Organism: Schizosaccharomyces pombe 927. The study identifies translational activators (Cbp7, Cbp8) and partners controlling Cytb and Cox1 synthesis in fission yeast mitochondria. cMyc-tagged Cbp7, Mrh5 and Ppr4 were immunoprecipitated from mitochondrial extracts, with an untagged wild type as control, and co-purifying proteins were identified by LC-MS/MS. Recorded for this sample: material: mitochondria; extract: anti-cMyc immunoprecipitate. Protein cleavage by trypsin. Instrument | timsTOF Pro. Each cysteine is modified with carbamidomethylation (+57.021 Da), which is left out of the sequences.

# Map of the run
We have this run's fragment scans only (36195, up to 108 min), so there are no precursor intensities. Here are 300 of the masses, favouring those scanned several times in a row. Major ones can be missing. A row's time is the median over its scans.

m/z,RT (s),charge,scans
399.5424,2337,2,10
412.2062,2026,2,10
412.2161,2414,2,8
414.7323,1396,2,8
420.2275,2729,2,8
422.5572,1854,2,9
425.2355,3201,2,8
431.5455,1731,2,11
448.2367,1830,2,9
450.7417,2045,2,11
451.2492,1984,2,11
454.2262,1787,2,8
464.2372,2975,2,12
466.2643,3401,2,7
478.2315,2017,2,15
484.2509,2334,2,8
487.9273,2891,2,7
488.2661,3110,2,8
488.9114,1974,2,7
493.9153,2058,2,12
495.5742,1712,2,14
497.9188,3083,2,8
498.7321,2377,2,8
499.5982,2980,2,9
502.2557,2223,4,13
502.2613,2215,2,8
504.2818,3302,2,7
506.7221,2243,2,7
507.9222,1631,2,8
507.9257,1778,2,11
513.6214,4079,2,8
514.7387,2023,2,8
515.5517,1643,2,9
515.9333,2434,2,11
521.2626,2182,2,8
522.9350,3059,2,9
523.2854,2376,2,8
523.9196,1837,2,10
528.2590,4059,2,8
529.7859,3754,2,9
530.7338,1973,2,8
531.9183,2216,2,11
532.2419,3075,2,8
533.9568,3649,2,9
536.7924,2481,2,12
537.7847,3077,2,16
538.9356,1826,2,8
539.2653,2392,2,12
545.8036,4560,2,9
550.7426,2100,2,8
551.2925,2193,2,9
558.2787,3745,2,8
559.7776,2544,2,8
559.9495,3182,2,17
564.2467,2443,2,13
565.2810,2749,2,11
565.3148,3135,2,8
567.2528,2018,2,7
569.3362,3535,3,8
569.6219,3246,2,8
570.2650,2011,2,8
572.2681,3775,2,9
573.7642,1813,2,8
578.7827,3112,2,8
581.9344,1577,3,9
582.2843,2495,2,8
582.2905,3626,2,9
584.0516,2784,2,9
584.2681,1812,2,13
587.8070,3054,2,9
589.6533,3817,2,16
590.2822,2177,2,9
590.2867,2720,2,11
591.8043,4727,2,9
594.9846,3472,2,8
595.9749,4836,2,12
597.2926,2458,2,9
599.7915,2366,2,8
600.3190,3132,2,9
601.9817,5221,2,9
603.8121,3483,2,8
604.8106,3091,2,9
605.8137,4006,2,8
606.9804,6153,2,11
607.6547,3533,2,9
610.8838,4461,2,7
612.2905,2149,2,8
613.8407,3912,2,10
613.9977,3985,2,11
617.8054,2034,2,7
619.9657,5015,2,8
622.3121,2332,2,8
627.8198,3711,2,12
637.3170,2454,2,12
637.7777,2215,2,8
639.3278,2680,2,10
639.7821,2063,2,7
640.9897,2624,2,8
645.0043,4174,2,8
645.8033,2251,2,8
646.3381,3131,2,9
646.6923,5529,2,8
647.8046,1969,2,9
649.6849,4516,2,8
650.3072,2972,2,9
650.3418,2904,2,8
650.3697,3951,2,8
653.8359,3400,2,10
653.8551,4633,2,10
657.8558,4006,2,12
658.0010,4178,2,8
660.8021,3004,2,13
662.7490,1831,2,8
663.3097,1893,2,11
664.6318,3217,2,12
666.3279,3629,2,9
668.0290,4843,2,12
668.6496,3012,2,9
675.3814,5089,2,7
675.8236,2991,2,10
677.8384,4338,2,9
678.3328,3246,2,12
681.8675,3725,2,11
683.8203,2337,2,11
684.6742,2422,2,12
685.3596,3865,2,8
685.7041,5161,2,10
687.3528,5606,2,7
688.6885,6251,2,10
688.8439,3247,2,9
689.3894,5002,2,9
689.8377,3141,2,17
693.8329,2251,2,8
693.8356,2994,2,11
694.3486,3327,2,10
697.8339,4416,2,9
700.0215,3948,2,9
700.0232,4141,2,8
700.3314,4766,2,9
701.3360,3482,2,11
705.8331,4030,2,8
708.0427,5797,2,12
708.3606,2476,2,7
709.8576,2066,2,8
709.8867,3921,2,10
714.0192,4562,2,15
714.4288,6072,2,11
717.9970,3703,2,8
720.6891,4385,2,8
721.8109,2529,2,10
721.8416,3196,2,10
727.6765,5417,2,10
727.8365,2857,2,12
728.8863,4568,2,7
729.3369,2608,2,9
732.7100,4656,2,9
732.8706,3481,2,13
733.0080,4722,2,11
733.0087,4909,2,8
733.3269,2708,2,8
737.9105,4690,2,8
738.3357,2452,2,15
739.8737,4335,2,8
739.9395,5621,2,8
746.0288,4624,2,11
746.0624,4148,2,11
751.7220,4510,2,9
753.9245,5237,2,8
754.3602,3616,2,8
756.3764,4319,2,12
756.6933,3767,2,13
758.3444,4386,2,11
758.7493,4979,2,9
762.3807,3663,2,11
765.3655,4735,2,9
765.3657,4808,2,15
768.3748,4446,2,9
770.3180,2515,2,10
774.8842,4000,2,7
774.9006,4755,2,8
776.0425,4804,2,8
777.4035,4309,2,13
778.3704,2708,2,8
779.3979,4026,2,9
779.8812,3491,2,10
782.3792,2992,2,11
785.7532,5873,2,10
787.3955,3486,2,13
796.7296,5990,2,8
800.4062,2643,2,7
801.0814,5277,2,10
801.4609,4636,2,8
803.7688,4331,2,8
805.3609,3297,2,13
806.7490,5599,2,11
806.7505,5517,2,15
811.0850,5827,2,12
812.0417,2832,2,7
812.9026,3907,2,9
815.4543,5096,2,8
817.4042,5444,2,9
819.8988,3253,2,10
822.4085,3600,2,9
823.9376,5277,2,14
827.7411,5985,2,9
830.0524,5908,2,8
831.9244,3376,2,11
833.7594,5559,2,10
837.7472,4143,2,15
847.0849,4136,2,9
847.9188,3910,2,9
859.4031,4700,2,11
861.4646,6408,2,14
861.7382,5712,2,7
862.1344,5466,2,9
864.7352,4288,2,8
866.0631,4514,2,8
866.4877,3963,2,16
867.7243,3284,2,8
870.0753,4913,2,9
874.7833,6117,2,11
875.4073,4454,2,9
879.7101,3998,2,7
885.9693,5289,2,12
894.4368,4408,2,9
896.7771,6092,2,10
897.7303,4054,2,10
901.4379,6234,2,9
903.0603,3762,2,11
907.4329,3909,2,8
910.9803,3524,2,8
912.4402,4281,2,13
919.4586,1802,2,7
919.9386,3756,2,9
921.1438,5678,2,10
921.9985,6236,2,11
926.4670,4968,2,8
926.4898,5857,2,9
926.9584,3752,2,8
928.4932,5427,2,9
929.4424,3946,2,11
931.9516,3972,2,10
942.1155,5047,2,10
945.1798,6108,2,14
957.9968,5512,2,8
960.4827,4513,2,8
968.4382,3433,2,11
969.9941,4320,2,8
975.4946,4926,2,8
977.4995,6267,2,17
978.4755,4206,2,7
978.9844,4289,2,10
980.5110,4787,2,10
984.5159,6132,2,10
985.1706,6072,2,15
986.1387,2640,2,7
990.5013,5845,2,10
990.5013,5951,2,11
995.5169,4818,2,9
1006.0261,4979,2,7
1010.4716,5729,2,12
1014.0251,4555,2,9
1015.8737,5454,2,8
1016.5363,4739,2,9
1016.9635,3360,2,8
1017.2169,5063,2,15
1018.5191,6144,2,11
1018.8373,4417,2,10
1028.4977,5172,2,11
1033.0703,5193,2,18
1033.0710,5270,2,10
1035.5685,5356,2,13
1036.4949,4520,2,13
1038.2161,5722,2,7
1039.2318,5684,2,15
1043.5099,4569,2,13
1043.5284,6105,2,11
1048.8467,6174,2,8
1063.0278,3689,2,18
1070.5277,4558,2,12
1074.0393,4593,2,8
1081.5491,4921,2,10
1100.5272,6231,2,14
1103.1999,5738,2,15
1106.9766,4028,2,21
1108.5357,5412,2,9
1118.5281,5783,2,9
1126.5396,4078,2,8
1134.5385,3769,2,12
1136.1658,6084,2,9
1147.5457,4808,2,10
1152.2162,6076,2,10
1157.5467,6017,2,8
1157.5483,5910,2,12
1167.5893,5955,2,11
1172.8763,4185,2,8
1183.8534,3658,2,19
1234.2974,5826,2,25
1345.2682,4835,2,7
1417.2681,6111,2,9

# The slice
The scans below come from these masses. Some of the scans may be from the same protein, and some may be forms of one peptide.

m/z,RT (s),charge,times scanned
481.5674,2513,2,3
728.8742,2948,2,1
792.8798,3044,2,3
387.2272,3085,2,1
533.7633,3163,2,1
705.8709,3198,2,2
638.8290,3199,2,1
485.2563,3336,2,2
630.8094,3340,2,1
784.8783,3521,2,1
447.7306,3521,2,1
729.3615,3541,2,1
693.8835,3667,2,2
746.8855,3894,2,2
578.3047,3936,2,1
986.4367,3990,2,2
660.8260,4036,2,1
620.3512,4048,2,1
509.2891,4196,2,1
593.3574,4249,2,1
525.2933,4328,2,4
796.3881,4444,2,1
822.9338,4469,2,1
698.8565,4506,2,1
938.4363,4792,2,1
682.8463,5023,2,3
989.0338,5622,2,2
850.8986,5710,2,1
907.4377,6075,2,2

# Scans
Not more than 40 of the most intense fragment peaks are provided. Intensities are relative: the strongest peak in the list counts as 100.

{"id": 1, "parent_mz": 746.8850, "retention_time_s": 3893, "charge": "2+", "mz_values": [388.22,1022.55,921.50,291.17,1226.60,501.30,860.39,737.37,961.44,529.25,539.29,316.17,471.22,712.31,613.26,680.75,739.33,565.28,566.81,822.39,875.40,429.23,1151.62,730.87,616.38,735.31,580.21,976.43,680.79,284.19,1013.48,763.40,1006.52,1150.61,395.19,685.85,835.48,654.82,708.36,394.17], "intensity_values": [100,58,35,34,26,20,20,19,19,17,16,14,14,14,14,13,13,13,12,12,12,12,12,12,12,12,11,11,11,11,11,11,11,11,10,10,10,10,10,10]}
Candidate: NDIQTSSFVLPSGK
Certainty: high, 90%
Other candidates: none
Fragment ions: {"y3 +SGK": 291.17, "y4 +P": 388.22, "y5 +L": 501.30, "y9": 921.50, "y10 +T": 1022.55, "y11 +Q": 1150.61, "b4": 471.22, "y11-H2O++": 566.81, "y11 M+1": 1151.62}

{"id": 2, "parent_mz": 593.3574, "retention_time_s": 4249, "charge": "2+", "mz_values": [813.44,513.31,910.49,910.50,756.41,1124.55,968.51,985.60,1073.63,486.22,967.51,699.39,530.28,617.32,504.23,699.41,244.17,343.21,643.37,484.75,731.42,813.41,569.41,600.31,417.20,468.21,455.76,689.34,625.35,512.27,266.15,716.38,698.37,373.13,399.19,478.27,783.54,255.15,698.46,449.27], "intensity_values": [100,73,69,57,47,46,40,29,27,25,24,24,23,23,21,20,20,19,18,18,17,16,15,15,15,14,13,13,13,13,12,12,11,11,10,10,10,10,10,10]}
Candidate: ISSDTILLVPK
Certainty: high, 90%
Other candidates: none
Fragment ions: {"y2 +PK": 244.17, "y5 +LLV": 569.41, "y7 +TI": 783.54, "y9 +SD": 985.60, "b5": 504.23, "b6 +I": 617.32, "b5-H2O": 486.22}
Probable second peptide in the scan: AFGPGGWGLAPR, charge 2, m/z 593.31; its peaks: y3 343.21, y5 513.31, y6 699.39, y7 756.41, y8 813.44, y9 910.50, y10 967.51

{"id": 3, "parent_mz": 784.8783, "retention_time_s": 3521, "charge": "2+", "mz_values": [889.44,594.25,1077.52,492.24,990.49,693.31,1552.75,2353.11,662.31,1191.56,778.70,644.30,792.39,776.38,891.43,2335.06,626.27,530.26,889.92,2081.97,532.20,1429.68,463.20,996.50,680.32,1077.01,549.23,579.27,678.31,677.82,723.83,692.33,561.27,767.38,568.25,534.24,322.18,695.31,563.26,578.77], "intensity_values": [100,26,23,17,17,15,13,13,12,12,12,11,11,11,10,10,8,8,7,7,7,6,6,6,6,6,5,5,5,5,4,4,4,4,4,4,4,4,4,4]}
Candidate: ITYNSTPVVMGACR
Certainty: very high, 99%
Other candidates: none
Fragment ions: {"y4": 463.20, "y5 +M": 594.25, "y6 +V": 693.31, "y7 +V": 792.39, "y8 +P": 889.44, "y9 +T": 990.49, "y10 +S": 1077.52, "y11 +N": 1191.56, "y12++ +Y": 677.82, "b4": 492.24, "b5 +S": 579.27, "b6 +T": 680.32, "y10-H2O++": 530.26, "b5-H2O": 561.27, "b6-H2O": 662.31, "p-NH3++": 776.38}

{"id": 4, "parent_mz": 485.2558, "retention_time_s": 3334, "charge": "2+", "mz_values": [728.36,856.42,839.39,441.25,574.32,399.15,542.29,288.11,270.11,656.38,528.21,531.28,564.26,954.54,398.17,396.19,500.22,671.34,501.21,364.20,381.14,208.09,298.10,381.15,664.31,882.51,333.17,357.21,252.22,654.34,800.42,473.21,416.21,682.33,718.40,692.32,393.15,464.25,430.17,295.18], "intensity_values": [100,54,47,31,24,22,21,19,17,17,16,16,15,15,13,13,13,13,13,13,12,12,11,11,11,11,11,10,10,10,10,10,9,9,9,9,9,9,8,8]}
Candidate: IQGETFFK
Certainty: very high, 99%
Other candidates: none
Fragment ions: {"y3 +FFK": 441.25, "y4 +T": 542.29, "y5 +E": 671.34, "y6 +G": 728.36, "y7 +Q": 856.42, "y7-NH3": 839.39, "internal TFF": 396.19}

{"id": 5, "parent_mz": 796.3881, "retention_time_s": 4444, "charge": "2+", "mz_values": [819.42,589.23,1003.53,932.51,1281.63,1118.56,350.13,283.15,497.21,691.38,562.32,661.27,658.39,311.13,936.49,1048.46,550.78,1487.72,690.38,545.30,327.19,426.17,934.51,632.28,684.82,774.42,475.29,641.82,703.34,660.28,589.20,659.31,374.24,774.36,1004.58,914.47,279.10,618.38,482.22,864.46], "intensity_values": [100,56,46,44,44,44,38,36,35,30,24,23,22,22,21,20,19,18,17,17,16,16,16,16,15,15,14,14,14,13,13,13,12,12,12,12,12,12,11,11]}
Candidate: YFYDAIEQSTNLK
Certainty: very high, 99%
Other candidates: none
Fragment ions: {"y3 +NLK": 374.24, "y4 +T": 475.29, "y5 +S": 562.32, "y6 +Q": 690.38, "y7 +E": 819.42, "y8 +I": 932.51, "y9 +A": 1003.53, "y10 +D": 1118.56, "y11 +Y": 1281.63, "b2 +YF": 311.13, "b4 +YD": 589.23, "b5 +A": 660.28, "y5-NH3": 545.30, "y10-H2O++": 550.78, "a5": 632.28, "internal YD": 279.10, "internal YDA": 350.13, "internal FYD": 426.17, "internal FYDA": 497.21}

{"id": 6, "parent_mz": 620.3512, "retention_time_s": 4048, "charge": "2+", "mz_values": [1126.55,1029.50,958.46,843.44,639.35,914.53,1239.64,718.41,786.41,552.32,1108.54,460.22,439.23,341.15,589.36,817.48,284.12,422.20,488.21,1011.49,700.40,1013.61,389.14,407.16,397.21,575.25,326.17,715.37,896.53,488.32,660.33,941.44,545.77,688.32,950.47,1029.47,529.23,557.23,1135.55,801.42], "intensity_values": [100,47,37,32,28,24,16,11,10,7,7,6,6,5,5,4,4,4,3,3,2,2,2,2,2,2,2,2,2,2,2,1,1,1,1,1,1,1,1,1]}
Candidate: EPVPVETLSIR
Certainty: high, 90%
Other candidates: none
Fragment ions: {"y4": 488.32, "y5 +T": 589.36, "y6 +E": 718.41, "y7 +V": 817.48, "y8 +P": 914.53, "y9 +V": 1013.61, "b3 +EPV": 326.17, "y6-H2O": 700.40, "y8-H2O": 896.53}
Probable second peptide in the scan: IPADGFSLYTR, charge 2, m/z 620.32; its peaks: b4 397.21, y3 439.23, y4 552.32, y5 639.35, b7 688.32, y6 786.41, y7 843.44, y8 958.46, y9 1029.50, y10 1126.55

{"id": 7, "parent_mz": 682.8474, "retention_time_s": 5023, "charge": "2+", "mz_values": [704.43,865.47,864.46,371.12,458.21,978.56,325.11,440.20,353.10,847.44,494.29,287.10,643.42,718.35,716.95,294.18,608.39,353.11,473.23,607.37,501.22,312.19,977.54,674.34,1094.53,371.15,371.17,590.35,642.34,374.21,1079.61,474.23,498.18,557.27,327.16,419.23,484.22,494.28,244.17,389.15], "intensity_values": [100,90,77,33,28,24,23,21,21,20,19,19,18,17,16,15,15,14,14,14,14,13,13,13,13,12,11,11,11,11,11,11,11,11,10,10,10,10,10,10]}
Candidate: GNDTICPLSIFK
Certainty: very high, 99%
Other candidates: none
Fragment ions: {"y2 +FK": 294.18, "y4 +SI": 494.29, "y5 +L": 607.37, "y6 +P": 704.43, "y7 +C": 864.46, "y8 +I": 977.54, "b3 +GND": 287.10, "b5 +TI": 501.22, "y5-NH3": 590.35, "y7-NH3": 847.44, "b4-NH3": 371.12, "a5": 473.23, "p-NH3++": 674.34, "internal ICP": 371.17, "internal CPLS": 458.21}

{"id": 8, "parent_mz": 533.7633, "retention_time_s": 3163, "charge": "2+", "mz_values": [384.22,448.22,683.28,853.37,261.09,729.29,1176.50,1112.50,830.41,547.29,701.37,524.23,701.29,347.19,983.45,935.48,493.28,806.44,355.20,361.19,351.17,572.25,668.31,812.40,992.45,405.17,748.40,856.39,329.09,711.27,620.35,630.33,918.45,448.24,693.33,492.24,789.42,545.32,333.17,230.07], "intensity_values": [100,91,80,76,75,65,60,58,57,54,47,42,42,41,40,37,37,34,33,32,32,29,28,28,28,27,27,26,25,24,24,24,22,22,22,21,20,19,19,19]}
Candidate: MENFVVAEK
Certainty: very high, 99%
Other candidates: none
Fragment ions: {"y3 +AEK": 347.19, "y5 +VV": 545.32, "y7 +NF": 806.44, "y8 +E": 935.48, "b2 +ME": 261.09, "y7-NH3": 789.42, "y8-NH3": 918.45}

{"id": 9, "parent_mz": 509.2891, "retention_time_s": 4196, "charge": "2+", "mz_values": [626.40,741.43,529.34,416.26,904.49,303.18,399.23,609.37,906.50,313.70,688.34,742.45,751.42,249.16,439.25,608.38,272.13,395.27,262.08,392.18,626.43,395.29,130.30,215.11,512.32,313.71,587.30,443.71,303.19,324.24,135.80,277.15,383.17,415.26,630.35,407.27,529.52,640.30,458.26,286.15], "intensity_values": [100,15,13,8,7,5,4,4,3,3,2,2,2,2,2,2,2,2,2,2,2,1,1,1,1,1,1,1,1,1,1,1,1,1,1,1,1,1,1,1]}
Candidate: LYDPLLAGR
Certainty: very high, 99%
Other candidates: none
Fragment ions: {"y3 +AGR": 303.18, "y4 +L": 416.26, "y5 +L": 529.34, "y6 +P": 626.40, "y6++": 313.71, "y7 +D": 741.43, "y8 +Y": 904.49, "b2 +LY": 277.15, "b3 +D": 392.18, "y2-NH3": 215.11, "y3-NH3": 286.15, "y4-NH3": 399.23, "y5-NH3": 512.32, "y6-NH3": 609.37, "a2": 249.16, "internal PLLA": 395.27, "internal DPLL": 439.25}

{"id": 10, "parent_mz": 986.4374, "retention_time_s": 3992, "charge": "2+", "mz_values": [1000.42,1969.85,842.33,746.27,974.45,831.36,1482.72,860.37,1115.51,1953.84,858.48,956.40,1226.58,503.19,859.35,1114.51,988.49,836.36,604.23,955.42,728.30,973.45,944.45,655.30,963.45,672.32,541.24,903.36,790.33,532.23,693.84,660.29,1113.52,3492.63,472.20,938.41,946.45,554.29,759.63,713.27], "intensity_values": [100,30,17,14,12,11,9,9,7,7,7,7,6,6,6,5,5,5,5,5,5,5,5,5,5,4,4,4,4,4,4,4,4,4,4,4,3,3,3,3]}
Candidate: NWSDENLLPNENNCPR
Certainty: high, 90%
Other candidates: none
Fragment ions: {"y5": 660.29, "y7 +NE": 903.36, "y8 +P": 1000.42, "y9 +L": 1113.52, "y10 +L": 1226.58, "y14++": 836.36, "b4": 503.19, "b6 +EN": 746.27, "b7 +L": 859.35, "b7-NH3": 842.33, "b8-NH3": 955.42, "a7": 831.36, "internal DENL": 472.20}

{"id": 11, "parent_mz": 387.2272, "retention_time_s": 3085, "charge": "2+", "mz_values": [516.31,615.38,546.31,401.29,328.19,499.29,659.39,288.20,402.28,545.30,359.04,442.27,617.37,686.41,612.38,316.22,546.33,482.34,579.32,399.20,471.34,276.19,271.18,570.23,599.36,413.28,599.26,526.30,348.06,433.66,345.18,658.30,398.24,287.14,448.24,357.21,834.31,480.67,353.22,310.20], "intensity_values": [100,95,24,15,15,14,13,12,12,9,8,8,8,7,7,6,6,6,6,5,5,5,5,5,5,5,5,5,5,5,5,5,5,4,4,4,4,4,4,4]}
Candidate: SAVDLIR
Certainty: very high, 99%
Other candidates: none
Fragment ions: {"y2 +IR": 288.20, "y3 +L": 401.29, "y4 +D": 516.31, "y5 +V": 615.38, "y6 +A": 686.41, "y2-NH3": 271.18, "y4-NH3": 499.29, "internal VDL": 328.19}

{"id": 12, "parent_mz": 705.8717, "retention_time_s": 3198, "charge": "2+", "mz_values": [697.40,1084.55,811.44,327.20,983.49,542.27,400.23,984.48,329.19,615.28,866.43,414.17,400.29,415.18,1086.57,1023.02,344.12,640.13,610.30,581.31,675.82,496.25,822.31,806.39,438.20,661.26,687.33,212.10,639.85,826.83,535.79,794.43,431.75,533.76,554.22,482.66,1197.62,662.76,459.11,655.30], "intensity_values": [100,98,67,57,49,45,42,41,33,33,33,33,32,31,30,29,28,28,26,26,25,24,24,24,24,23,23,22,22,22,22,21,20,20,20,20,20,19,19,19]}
Candidate: NVITGDNPSIAPGR
Certainty: very high, 99%
Other candidates: none
Fragment ions: {"y3 +PGR": 329.19, "y4 +A": 400.23, "y7 +PSI": 697.40, "y8 +N": 811.44, "y10 +GD": 983.49, "y11 +T": 1084.55, "y12 +I": 1197.62, "b3 +NVI": 327.20, "y8-NH3": 794.43, "y11-H2O++": 533.76, "y13-H2O++": 639.85, "internal NP": 212.10}

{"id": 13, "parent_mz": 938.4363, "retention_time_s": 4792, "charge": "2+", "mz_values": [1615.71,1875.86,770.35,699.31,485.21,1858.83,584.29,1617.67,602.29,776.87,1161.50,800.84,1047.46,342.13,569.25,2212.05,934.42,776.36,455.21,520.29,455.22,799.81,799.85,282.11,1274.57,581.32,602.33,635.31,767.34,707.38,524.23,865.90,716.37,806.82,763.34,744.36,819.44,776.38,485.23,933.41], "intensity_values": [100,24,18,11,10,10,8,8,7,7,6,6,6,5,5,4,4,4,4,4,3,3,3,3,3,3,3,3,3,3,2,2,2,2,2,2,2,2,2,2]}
Candidate: FLPDELNNYADVYM[+15.9949]R
Certainty: very high, 99%
Other candidates: none
Fragment ions: {"y3 +YM[+15.9949]R": 485.21, "y4 +V": 584.29, "y5 +D": 699.31, "y6 +A": 770.35, "y7 +Y": 933.41, "y8 +N": 1047.46, "y8++": 524.23, "y9 +N": 1161.50, "y13": 1615.71, "b5": 602.29, "y4-CH4SO": 520.29, "y5-CH4SO": 635.31, "y13-NH3++": 799.85, "b4-H2O": 455.22, "p": 1875.86, "internal PDE": 342.13, "internal LPDE": 455.21, "internal PDELN": 569.25}

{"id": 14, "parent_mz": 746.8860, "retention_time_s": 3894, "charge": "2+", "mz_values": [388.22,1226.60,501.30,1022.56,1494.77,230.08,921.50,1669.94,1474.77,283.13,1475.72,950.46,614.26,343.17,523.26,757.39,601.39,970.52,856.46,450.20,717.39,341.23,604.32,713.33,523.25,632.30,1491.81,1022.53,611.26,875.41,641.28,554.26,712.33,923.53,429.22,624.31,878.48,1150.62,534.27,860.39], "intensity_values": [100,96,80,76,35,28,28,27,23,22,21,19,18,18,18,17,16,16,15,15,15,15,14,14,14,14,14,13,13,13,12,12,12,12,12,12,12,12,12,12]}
Same precursor as scan 1 and at about the same time. Shared peaks include that scan's y4, y5, y9, y10 and y11.
Candidate: NDIQTSSFVLPSGK
Certainty: high, 90%
Other candidates: none
Fragment ions: {"y4": 388.22, "y5 +L": 501.30, "y9": 921.50, "y10 +T": 1022.56, "y11 +Q": 1150.62, "b2 +ND": 230.08, "b3 +I": 343.17, "b5-H2O": 554.26, "b6-H2O": 641.28}

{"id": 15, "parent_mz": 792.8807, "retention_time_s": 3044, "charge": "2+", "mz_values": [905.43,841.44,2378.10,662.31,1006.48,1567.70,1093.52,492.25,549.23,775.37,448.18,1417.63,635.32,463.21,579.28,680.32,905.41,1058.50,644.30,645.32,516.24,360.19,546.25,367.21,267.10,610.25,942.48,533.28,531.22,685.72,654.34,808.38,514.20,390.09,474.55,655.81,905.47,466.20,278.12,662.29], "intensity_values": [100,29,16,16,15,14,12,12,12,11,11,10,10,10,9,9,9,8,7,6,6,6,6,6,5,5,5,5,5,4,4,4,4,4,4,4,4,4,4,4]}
Relative to scan 3, the neutral mass is about 16.00 Da heavier. The peaks in common include that scan's b4, b5, b6 and y4. Moved by the same mass: that scan's y5 to 610.25, y7 to 808.38, y8 to 905.43, y9 to 1006.48, y10 to 1093.52.
Candidate: ITYNSTPVVM[+15.9949]GACR
Certainty: high, 90%
Other candidates: none
Fragment ions: {"y4": 463.21, "y5 +M[+15.9949]": 610.25, "y7 +VV": 808.38, "y8 +P": 905.43, "y9 +T": 1006.48, "y10 +S": 1093.52, "b4": 492.25, "b5 +S": 579.28, "b6 +T": 680.32, "y5-CH4SO": 546.25, "y6-CH4SO": 645.32, "y8-CH4SO": 841.44, "y9-CH4SO": 942.48, "b3-H2O": 360.19, "b6-H2O": 662.31, "internal YN": 278.12, "internal TYNS": 466.20}

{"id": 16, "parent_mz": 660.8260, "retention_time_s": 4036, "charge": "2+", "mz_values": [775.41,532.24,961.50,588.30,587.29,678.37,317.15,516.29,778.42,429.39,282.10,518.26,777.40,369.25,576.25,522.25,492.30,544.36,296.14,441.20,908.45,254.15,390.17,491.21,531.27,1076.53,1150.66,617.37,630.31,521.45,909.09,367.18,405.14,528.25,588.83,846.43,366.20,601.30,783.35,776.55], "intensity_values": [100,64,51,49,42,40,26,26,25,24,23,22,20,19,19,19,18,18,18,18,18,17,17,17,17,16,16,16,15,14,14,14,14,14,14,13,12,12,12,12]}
Candidate: FPDSVPGVDYPK
Certainty: high, 90%
Other candidates: none
Fragment ions: {"y4": 522.25, "y7 +PGV": 775.41, "y9 +SV": 961.50, "y10 +D": 1076.53, "y11++ +P": 587.29, "b5-H2O": 528.25, "internal VPG": 254.15, "internal PGVDY": 532.24}

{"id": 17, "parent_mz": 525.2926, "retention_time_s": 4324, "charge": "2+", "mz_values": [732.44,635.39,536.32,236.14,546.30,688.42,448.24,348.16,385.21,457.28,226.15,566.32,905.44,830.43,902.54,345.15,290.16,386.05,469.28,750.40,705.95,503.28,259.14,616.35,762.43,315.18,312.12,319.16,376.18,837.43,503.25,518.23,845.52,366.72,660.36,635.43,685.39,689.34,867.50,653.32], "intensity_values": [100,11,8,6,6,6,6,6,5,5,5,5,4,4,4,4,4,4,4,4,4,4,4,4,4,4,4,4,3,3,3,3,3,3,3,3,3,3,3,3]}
Candidate: M[+15.9949]GLPVIFTR
Certainty: very high, 99%
Other candidates: none
Fragment ions: {"y4": 536.32, "y5 +V": 635.39, "y6 +P": 732.44, "y6++": 366.72, "y7 +L": 845.52, "y8 +G": 902.54, "y2-NH3": 259.14, "a3": 290.16}

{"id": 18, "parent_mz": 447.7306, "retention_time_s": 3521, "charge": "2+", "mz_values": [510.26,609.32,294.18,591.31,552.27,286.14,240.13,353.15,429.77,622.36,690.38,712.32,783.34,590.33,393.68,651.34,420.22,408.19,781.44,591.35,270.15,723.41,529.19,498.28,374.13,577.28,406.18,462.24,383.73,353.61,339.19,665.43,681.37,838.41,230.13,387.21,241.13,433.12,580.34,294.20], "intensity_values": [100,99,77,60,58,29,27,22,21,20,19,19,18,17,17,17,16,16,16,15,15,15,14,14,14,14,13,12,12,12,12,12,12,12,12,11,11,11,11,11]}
Candidate: DGLVSEKF
Certainty: high, 90%
Other candidates: none
Fragment ions: {"y2 +KF": 294.18, "y4 +SE": 510.26, "y5 +V": 609.32, "b3 +DGL": 286.14, "y5-H2O": 591.31}

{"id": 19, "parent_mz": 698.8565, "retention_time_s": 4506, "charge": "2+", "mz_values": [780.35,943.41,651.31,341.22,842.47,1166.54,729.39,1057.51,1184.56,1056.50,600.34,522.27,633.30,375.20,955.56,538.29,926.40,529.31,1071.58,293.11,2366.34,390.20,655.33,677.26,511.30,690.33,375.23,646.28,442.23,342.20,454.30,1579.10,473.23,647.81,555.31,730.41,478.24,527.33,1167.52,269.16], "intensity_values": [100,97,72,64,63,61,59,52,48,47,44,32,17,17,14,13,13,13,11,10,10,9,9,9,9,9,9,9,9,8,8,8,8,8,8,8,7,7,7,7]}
Candidate: LVQLYEEFAER
Certainty: very high, 99%
Other candidates: none
Fragment ions: {"y3 +AER": 375.20, "y4 +F": 522.27, "y5 +E": 651.31, "y6 +E": 780.35, "y7 +Y": 943.41, "y8 +L": 1056.50, "y9 +Q": 1184.56, "b3 +LVQ": 341.22, "b4 +L": 454.30, "y5-H2O": 633.30, "y9-H2O": 1166.54, "y9-NH3": 1167.52, "b5-NH3": 600.34, "b6-NH3": 729.39, "internal YE": 293.11, "y8 M+1": 1057.51}

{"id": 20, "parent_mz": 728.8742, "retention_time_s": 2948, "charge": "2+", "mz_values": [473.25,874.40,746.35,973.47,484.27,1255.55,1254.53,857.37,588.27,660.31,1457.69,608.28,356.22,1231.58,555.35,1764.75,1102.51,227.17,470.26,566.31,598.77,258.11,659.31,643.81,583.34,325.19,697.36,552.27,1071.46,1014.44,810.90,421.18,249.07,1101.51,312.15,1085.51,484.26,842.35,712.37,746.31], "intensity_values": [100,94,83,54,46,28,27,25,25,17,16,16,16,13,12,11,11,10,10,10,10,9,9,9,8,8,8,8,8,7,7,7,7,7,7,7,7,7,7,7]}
Candidate: LLEQVQSADPNSR
Certainty: very high, 99%
Other candidates: none
Fragment ions: {"y4": 473.25, "y5 +D": 588.27, "y6 +A": 659.31, "y7 +S": 746.35, "y8 +Q": 874.40, "y9 +V": 973.47, "y10 +Q": 1101.51, "b3 +LLE": 356.22, "b4 +Q": 484.27, "b5 +V": 583.34, "y8-NH3": 857.37, "b5-NH3": 566.31, "a5": 555.35, "internal EQ": 258.11, "internal LEQV": 470.26}

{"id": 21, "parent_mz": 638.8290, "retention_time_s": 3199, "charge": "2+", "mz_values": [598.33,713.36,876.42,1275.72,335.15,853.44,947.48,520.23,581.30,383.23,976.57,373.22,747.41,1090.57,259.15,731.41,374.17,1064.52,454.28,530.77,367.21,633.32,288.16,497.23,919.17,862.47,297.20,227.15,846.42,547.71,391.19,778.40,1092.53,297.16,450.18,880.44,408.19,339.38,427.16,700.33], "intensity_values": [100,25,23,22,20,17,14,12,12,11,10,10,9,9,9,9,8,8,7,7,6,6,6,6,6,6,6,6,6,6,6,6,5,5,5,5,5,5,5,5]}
Candidate: SVTLYDPQPTR
Certainty: very high, 99%
Other candidates: none
Fragment ions: {"y3 +PTR": 373.22, "y5 +PQ": 598.33, "y6 +D": 713.36, "y7 +Y": 876.42, "y9 +TL": 1090.57, "b3 +SVT": 288.16, "y5-NH3": 581.30, "b4-H2O": 383.23}

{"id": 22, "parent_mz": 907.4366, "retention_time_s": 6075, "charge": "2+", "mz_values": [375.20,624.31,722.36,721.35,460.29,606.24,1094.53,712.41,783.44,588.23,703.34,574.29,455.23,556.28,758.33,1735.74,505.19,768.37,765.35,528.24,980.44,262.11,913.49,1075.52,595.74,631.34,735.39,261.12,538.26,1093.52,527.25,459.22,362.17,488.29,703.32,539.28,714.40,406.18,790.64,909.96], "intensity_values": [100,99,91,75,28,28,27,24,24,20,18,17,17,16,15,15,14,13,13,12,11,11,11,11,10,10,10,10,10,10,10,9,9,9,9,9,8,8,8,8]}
Candidate: IFNIPEDYTPPPYTF
Certainty: high, 90%
Other candidates: none
Fragment ions: {"y4": 527.25, "y5 +P": 624.31, "y6 +P": 721.35, "b3 +IFN": 375.20, "b4 +I": 488.29, "b9": 1093.52, "y6-H2O": 703.34, "b9-H2O": 1075.52, "a4": 460.29, "internal PPPY": 455.23, "internal PEDY": 505.19, "internal PPPYT": 556.28, "internal PEDYT": 606.24}

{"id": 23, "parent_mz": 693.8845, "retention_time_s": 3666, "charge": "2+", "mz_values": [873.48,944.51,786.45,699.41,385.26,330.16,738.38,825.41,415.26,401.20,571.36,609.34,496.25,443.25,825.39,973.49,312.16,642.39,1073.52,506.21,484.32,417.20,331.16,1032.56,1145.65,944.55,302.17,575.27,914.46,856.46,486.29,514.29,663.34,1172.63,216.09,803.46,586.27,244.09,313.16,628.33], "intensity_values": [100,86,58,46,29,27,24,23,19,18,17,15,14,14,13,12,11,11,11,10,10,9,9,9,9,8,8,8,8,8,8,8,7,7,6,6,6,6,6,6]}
Candidate: LTDIASSGASVPLR
Certainty: very high, 99%
Other candidates: none
Fragment ions: {"y3 +PLR": 385.26, "y4 +V": 484.32, "y5 +S": 571.36, "y6 +A": 642.39, "y7 +G": 699.41, "y8 +S": 786.45, "y9 +S": 873.48, "y10 +A": 944.51, "y12 +DI": 1172.63, "b3 +LTD": 330.16, "b4 +I": 443.25, "b5 +A": 514.29, "y9-NH3": 856.46, "y13-H2O++": 628.33, "b3-H2O": 312.16, "a3": 302.17, "a4": 415.26, "a5": 486.29, "internal TDIA": 401.20}
Probable second peptide in the scan: VSETFSEIYASR, charge 2, m/z 694.84; its peaks: y5 609.34, y6 738.38, y7 825.41, y9 1073.52

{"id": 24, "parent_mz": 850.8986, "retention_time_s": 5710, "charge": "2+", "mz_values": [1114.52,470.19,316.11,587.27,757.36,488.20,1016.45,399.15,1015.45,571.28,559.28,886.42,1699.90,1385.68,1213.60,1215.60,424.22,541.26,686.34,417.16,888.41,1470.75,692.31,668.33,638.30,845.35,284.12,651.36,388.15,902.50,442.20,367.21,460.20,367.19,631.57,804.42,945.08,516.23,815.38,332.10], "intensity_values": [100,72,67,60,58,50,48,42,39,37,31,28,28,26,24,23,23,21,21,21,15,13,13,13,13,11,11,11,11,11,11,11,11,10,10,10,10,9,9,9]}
Candidate: DAETAVVEEWFGGYK
Certainty: very high, 99%
Other candidates: none
Fragment ions: {"y3 +GYK": 367.19, "y4 +G": 424.22, "y5 +F": 571.28, "y6 +W": 757.36, "y7 +E": 886.42, "y8 +E": 1015.45, "y9 +V": 1114.52, "y10 +V": 1213.60, "y12 +TA": 1385.68, "b3 +DAE": 316.11, "b4 +T": 417.16, "b5 +A": 488.20, "b6 +V": 587.27, "b7 +V": 686.34, "b8 +E": 815.38, "b4-H2O": 399.15, "b5-H2O": 470.19, "b7-H2O": 668.33, "a5": 460.20, "y8 M+1": 1016.45}

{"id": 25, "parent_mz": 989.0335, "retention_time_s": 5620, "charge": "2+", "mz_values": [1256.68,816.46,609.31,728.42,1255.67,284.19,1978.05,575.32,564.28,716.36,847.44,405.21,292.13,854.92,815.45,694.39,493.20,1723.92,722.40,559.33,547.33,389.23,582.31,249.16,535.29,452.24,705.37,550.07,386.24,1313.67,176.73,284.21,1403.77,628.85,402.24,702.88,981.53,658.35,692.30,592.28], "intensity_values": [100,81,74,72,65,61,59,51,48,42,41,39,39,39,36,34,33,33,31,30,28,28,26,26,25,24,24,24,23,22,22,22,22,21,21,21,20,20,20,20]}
Candidate: AVIYQFPETLSPEILEK
Certainty: high, 90%
Other candidates: none
Fragment ions: {"y3 +LEK": 389.23, "y6 +PEI": 728.42, "y7 +S": 815.45, "y11": 1255.67, "y14++ +YQF": 847.44, "b3 +AVI": 284.19, "b5 +YQ": 575.32, "b6 +F": 722.40, "b6-NH3": 705.37, "a5": 547.33, "internal IYQ": 405.21, "internal PEILE": 582.31, "y11 M+1": 1256.68}

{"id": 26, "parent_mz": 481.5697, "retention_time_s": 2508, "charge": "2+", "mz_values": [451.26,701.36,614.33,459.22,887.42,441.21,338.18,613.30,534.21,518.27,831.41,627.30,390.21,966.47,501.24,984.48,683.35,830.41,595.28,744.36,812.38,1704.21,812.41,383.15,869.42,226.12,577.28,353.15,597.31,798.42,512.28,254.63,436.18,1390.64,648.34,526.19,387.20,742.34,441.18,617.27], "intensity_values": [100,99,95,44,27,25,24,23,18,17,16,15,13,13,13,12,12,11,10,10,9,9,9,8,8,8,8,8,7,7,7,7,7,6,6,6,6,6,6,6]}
Candidate: no reliable match

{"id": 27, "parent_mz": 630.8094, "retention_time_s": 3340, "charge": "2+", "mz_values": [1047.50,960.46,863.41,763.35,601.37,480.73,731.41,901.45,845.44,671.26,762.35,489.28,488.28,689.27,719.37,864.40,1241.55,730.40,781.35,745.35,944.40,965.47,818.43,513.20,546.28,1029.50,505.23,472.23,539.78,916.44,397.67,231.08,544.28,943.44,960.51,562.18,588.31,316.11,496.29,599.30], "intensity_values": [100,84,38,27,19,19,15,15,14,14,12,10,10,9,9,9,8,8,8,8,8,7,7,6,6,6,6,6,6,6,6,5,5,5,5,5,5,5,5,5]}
Candidate: NVSDDELEIAR
Certainty: very high, 99%
Other candidates: none
Fragment ions: {"y4": 488.28, "y5 +L": 601.37, "y6 +E": 730.40, "y7 +D": 845.44, "y8 +D": 960.46, "y8++": 480.73, "y9 +S": 1047.50, "y8-NH3": 943.44, "y8-NH3++": 472.23, "y9-H2O": 1029.50, "b5-H2O": 513.20}

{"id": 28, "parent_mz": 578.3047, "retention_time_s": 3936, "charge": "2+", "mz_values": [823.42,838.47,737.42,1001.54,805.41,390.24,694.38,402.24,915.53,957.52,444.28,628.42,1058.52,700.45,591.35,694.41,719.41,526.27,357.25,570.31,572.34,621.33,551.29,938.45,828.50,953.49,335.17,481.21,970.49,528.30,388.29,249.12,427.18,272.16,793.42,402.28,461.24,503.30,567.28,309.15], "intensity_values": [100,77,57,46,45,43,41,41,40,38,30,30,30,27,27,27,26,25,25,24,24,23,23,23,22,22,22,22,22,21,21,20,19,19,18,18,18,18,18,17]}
Candidate: GPYTFSIGSVK
Certainty: high, 90%
Other candidates: none
Fragment ions: {"y4": 390.24, "y7 +FSI": 737.42, "y8 +T": 838.47, "y9 +Y": 1001.54, "y6-H2O": 572.34, "y7-H2O": 719.41}
Probable second peptide in the scan: VSFESYSPLK, charge 2, m/z 578.80; its peaks: y4 444.28, y6 694.38, y7 823.42, y8 970.49

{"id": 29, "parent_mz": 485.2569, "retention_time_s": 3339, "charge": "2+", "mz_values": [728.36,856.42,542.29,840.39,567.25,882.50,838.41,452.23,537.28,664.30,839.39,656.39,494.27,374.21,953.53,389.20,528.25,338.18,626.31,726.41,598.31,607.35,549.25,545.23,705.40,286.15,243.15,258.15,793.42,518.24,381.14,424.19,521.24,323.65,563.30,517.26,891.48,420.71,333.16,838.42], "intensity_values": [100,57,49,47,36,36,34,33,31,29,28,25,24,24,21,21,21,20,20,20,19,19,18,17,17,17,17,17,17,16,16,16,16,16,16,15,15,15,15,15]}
Same precursor as scan 4 and at about the same time. The peaks in common include scan 4's y4, y6 and y7.
Candidate: IQGETFFK
Certainty: high, 90%
Other candidates: none
Fragment ions: {"y4": 542.29, "y6 +GE": 728.36, "y7 +Q": 856.42, "y7-H2O": 838.41, "y7-NH3": 839.39}

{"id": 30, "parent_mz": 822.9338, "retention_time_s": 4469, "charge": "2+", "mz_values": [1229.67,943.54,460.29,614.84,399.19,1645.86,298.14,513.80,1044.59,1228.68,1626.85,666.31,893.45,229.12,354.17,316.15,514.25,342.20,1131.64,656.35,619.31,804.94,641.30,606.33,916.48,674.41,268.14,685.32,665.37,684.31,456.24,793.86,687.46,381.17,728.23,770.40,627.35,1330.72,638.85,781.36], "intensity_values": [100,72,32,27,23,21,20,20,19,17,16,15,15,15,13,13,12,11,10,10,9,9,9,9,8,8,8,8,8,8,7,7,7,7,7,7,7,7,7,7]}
Candidate: IDSTPSTPCLISVVR
Certainty: very high, 99%
Other candidates: none
Fragment ions: {"y4": 460.29, "y8": 943.54, "y9 +T": 1044.59, "y10 +S": 1131.64, "y11 +P": 1228.68, "y11++": 614.84, "y12++ +T": 665.37, "b2 +ID": 229.12, "b3 +S": 316.15, "b5 +TP": 514.25, "y9-H2O++": 513.80, "y11-NH3++": 606.33, "y12-H2O++": 656.35, "b3-H2O": 298.14, "b4-H2O": 399.19, "b7-H2O": 684.31, "b8-H2O": 781.36}

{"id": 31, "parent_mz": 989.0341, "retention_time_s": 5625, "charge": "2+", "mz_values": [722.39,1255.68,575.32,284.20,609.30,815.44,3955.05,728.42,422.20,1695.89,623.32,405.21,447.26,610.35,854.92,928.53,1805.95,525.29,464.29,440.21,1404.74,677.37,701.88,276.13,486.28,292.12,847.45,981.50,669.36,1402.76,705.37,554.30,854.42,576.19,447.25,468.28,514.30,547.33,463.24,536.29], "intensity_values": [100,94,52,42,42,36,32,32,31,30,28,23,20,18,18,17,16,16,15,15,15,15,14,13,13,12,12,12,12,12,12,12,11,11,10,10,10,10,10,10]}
Same precursor as scan 25 and at about the same time. The peaks in common include that scan's b3, b5, b6, y6, y7, y11 and y14++.
Candidate: AVIYQFPETLSPEILEK
Certainty: high, 90%
Other candidates: none
Fragment ions: {"y6": 728.42, "y7 +S": 815.44, "y8 +L": 928.53, "y11 +PET": 1255.68, "y12 +F": 1402.76, "y12++": 701.88, "y14++ +YQ": 847.45, "b3 +AVI": 284.20, "b4 +Y": 447.26, "b5 +Q": 575.32, "b6 +F": 722.39, "b6-NH3": 705.37, "internal QF": 276.13}

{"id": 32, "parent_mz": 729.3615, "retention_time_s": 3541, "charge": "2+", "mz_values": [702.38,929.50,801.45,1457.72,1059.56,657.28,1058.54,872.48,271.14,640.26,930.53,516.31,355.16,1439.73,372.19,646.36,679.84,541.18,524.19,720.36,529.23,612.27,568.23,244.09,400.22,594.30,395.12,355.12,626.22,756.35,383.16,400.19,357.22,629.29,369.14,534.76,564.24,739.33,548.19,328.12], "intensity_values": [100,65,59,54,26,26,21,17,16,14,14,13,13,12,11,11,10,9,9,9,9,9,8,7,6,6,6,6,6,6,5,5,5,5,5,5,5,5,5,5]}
Candidate: VGNEEGAVGEVLER
Certainty: very high, 99%
Other candidates: none
Fragment ions: {"y4": 516.31, "y6 +GE": 702.38, "y7 +V": 801.45, "y8 +A": 872.48, "y9 +G": 929.50, "y10 +E": 1058.54, "y11++ +E": 594.30, "y13++ +GN": 679.84, "b3 +VGN": 271.14, "b4 +E": 400.19, "b5 +E": 529.23, "b7 +GA": 657.28, "b8 +V": 756.35, "y3-NH3": 400.22, "b4-NH3": 383.16, "b6-H2O": 568.23, "b7-NH3": 640.26, "b8-NH3": 739.33, "a4": 372.19, "a7": 629.29, "p-H2O++": 720.36, "p": 1457.72}

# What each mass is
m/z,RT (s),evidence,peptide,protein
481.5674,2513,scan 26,no label,-
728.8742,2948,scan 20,LLEQVQSADPNSR,kap114
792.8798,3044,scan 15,ITYNSTPVVM[+15.9949]GACR,SPBC4.06
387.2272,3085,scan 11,SAVDLIR,SPAC25B8.12c
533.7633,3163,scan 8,MENFVVAEK,SPBC4.06
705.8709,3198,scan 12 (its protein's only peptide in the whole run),NVITGDNPSIAPGR,SPAC4C5.01 (rests on one peptide)
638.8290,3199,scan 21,SVTLYDPQPTR,ptr3
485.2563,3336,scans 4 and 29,IQGETFFK,obr1
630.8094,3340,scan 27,NVSDDELEIAR,obr1
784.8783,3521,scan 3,ITYNSTPVVMGACR,SPBC4.06
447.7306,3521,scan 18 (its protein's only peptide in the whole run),DGLVSEKF,p23fy (rests on one peptide)
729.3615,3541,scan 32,VGNEEGAVGEVLER,SPAC25B8.12c
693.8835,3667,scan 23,LTDIASSGASVPLR,kap114
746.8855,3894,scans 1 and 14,NDIQTSSFVLPSGK,cta5
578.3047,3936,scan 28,GPYTFSIGSVK,ptr3
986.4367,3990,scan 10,NWSDENLLPNENNCPR,SPBC4.06
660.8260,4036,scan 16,FPDSVPGVDYPK,SPBC4.06
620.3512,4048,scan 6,EPVPVETLSIR,smd1
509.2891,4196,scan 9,LYDPLLAGR,SPBC4.06
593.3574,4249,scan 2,ISSDTILLVPK,vas1
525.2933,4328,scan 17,M[+15.9949]GLPVIFTR,SPBC4.06
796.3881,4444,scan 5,YFYDAIEQSTNLK,vas1
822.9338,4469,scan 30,IDSTPSTPCLISVVR,cta5
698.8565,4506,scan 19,LVQLYEEFAER,SPBC4.06
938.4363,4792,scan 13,FLPDELNNYADVYM[+15.9949]R,SPBC4.06
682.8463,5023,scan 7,GNDTICPLSIFK,SPBC4.06
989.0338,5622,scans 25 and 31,AVIYQFPETLSPEILEK,obr1
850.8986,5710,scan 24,DAETAVVEEWFGGYK,SPBC4.06
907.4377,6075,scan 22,IFNIPEDYTPPPYTF,SPAC25B8.12c

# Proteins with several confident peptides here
- Scans 1, 14 and 30: 2 peptides of Cation-transporting ATPase 5 (cta5, O14022). These scans cover residues 110-123 and 350-364 of its 1096 residues.
- Scans 2 and 5: 2 peptides of Valine--tRNA ligase, mitochondrial (vas1, O14160). These scans cover residues 838-850 and 873-883 of its 950 residues.
- Scans 3, 7, 8, 9, 10, 13, 15, 16, 17, 19 and 24: 10 peptides of Probable acid phosphatase SPBC4.06 (SPBC4.06, Q9USS6). These scans cover residues 11-22, 133-147, 173-208, 212-220, 272-286, 307-315, 412-425 and 431-442 of its 462 residues.
- Scans 4, 25, 27, 29 and 31: 3 peptides of P25 protein (obr1, P30821). These scans cover residues 36-52 and 179-197 of its 202 residues.
- Scans 11, 22 and 32: 3 peptides of Uncharacterized hydrolase C25B8.12c (SPAC25B8.12c, Q9UTA6). These scans cover residues 63-69 and 275-303 of its 303 residues.
- Scans 20 and 23: 2 peptides of Importin subunit beta-5 (kap114, Q10297). These scans cover residues 9-21 and 41-54 of its 993 residues.
- Scans 21 and 28: 2 peptides of Ubiquitin-activating enzyme E1 1 (ptr3, O94609). These scans cover residues 63-73 and 233-243 of its 1012 residues.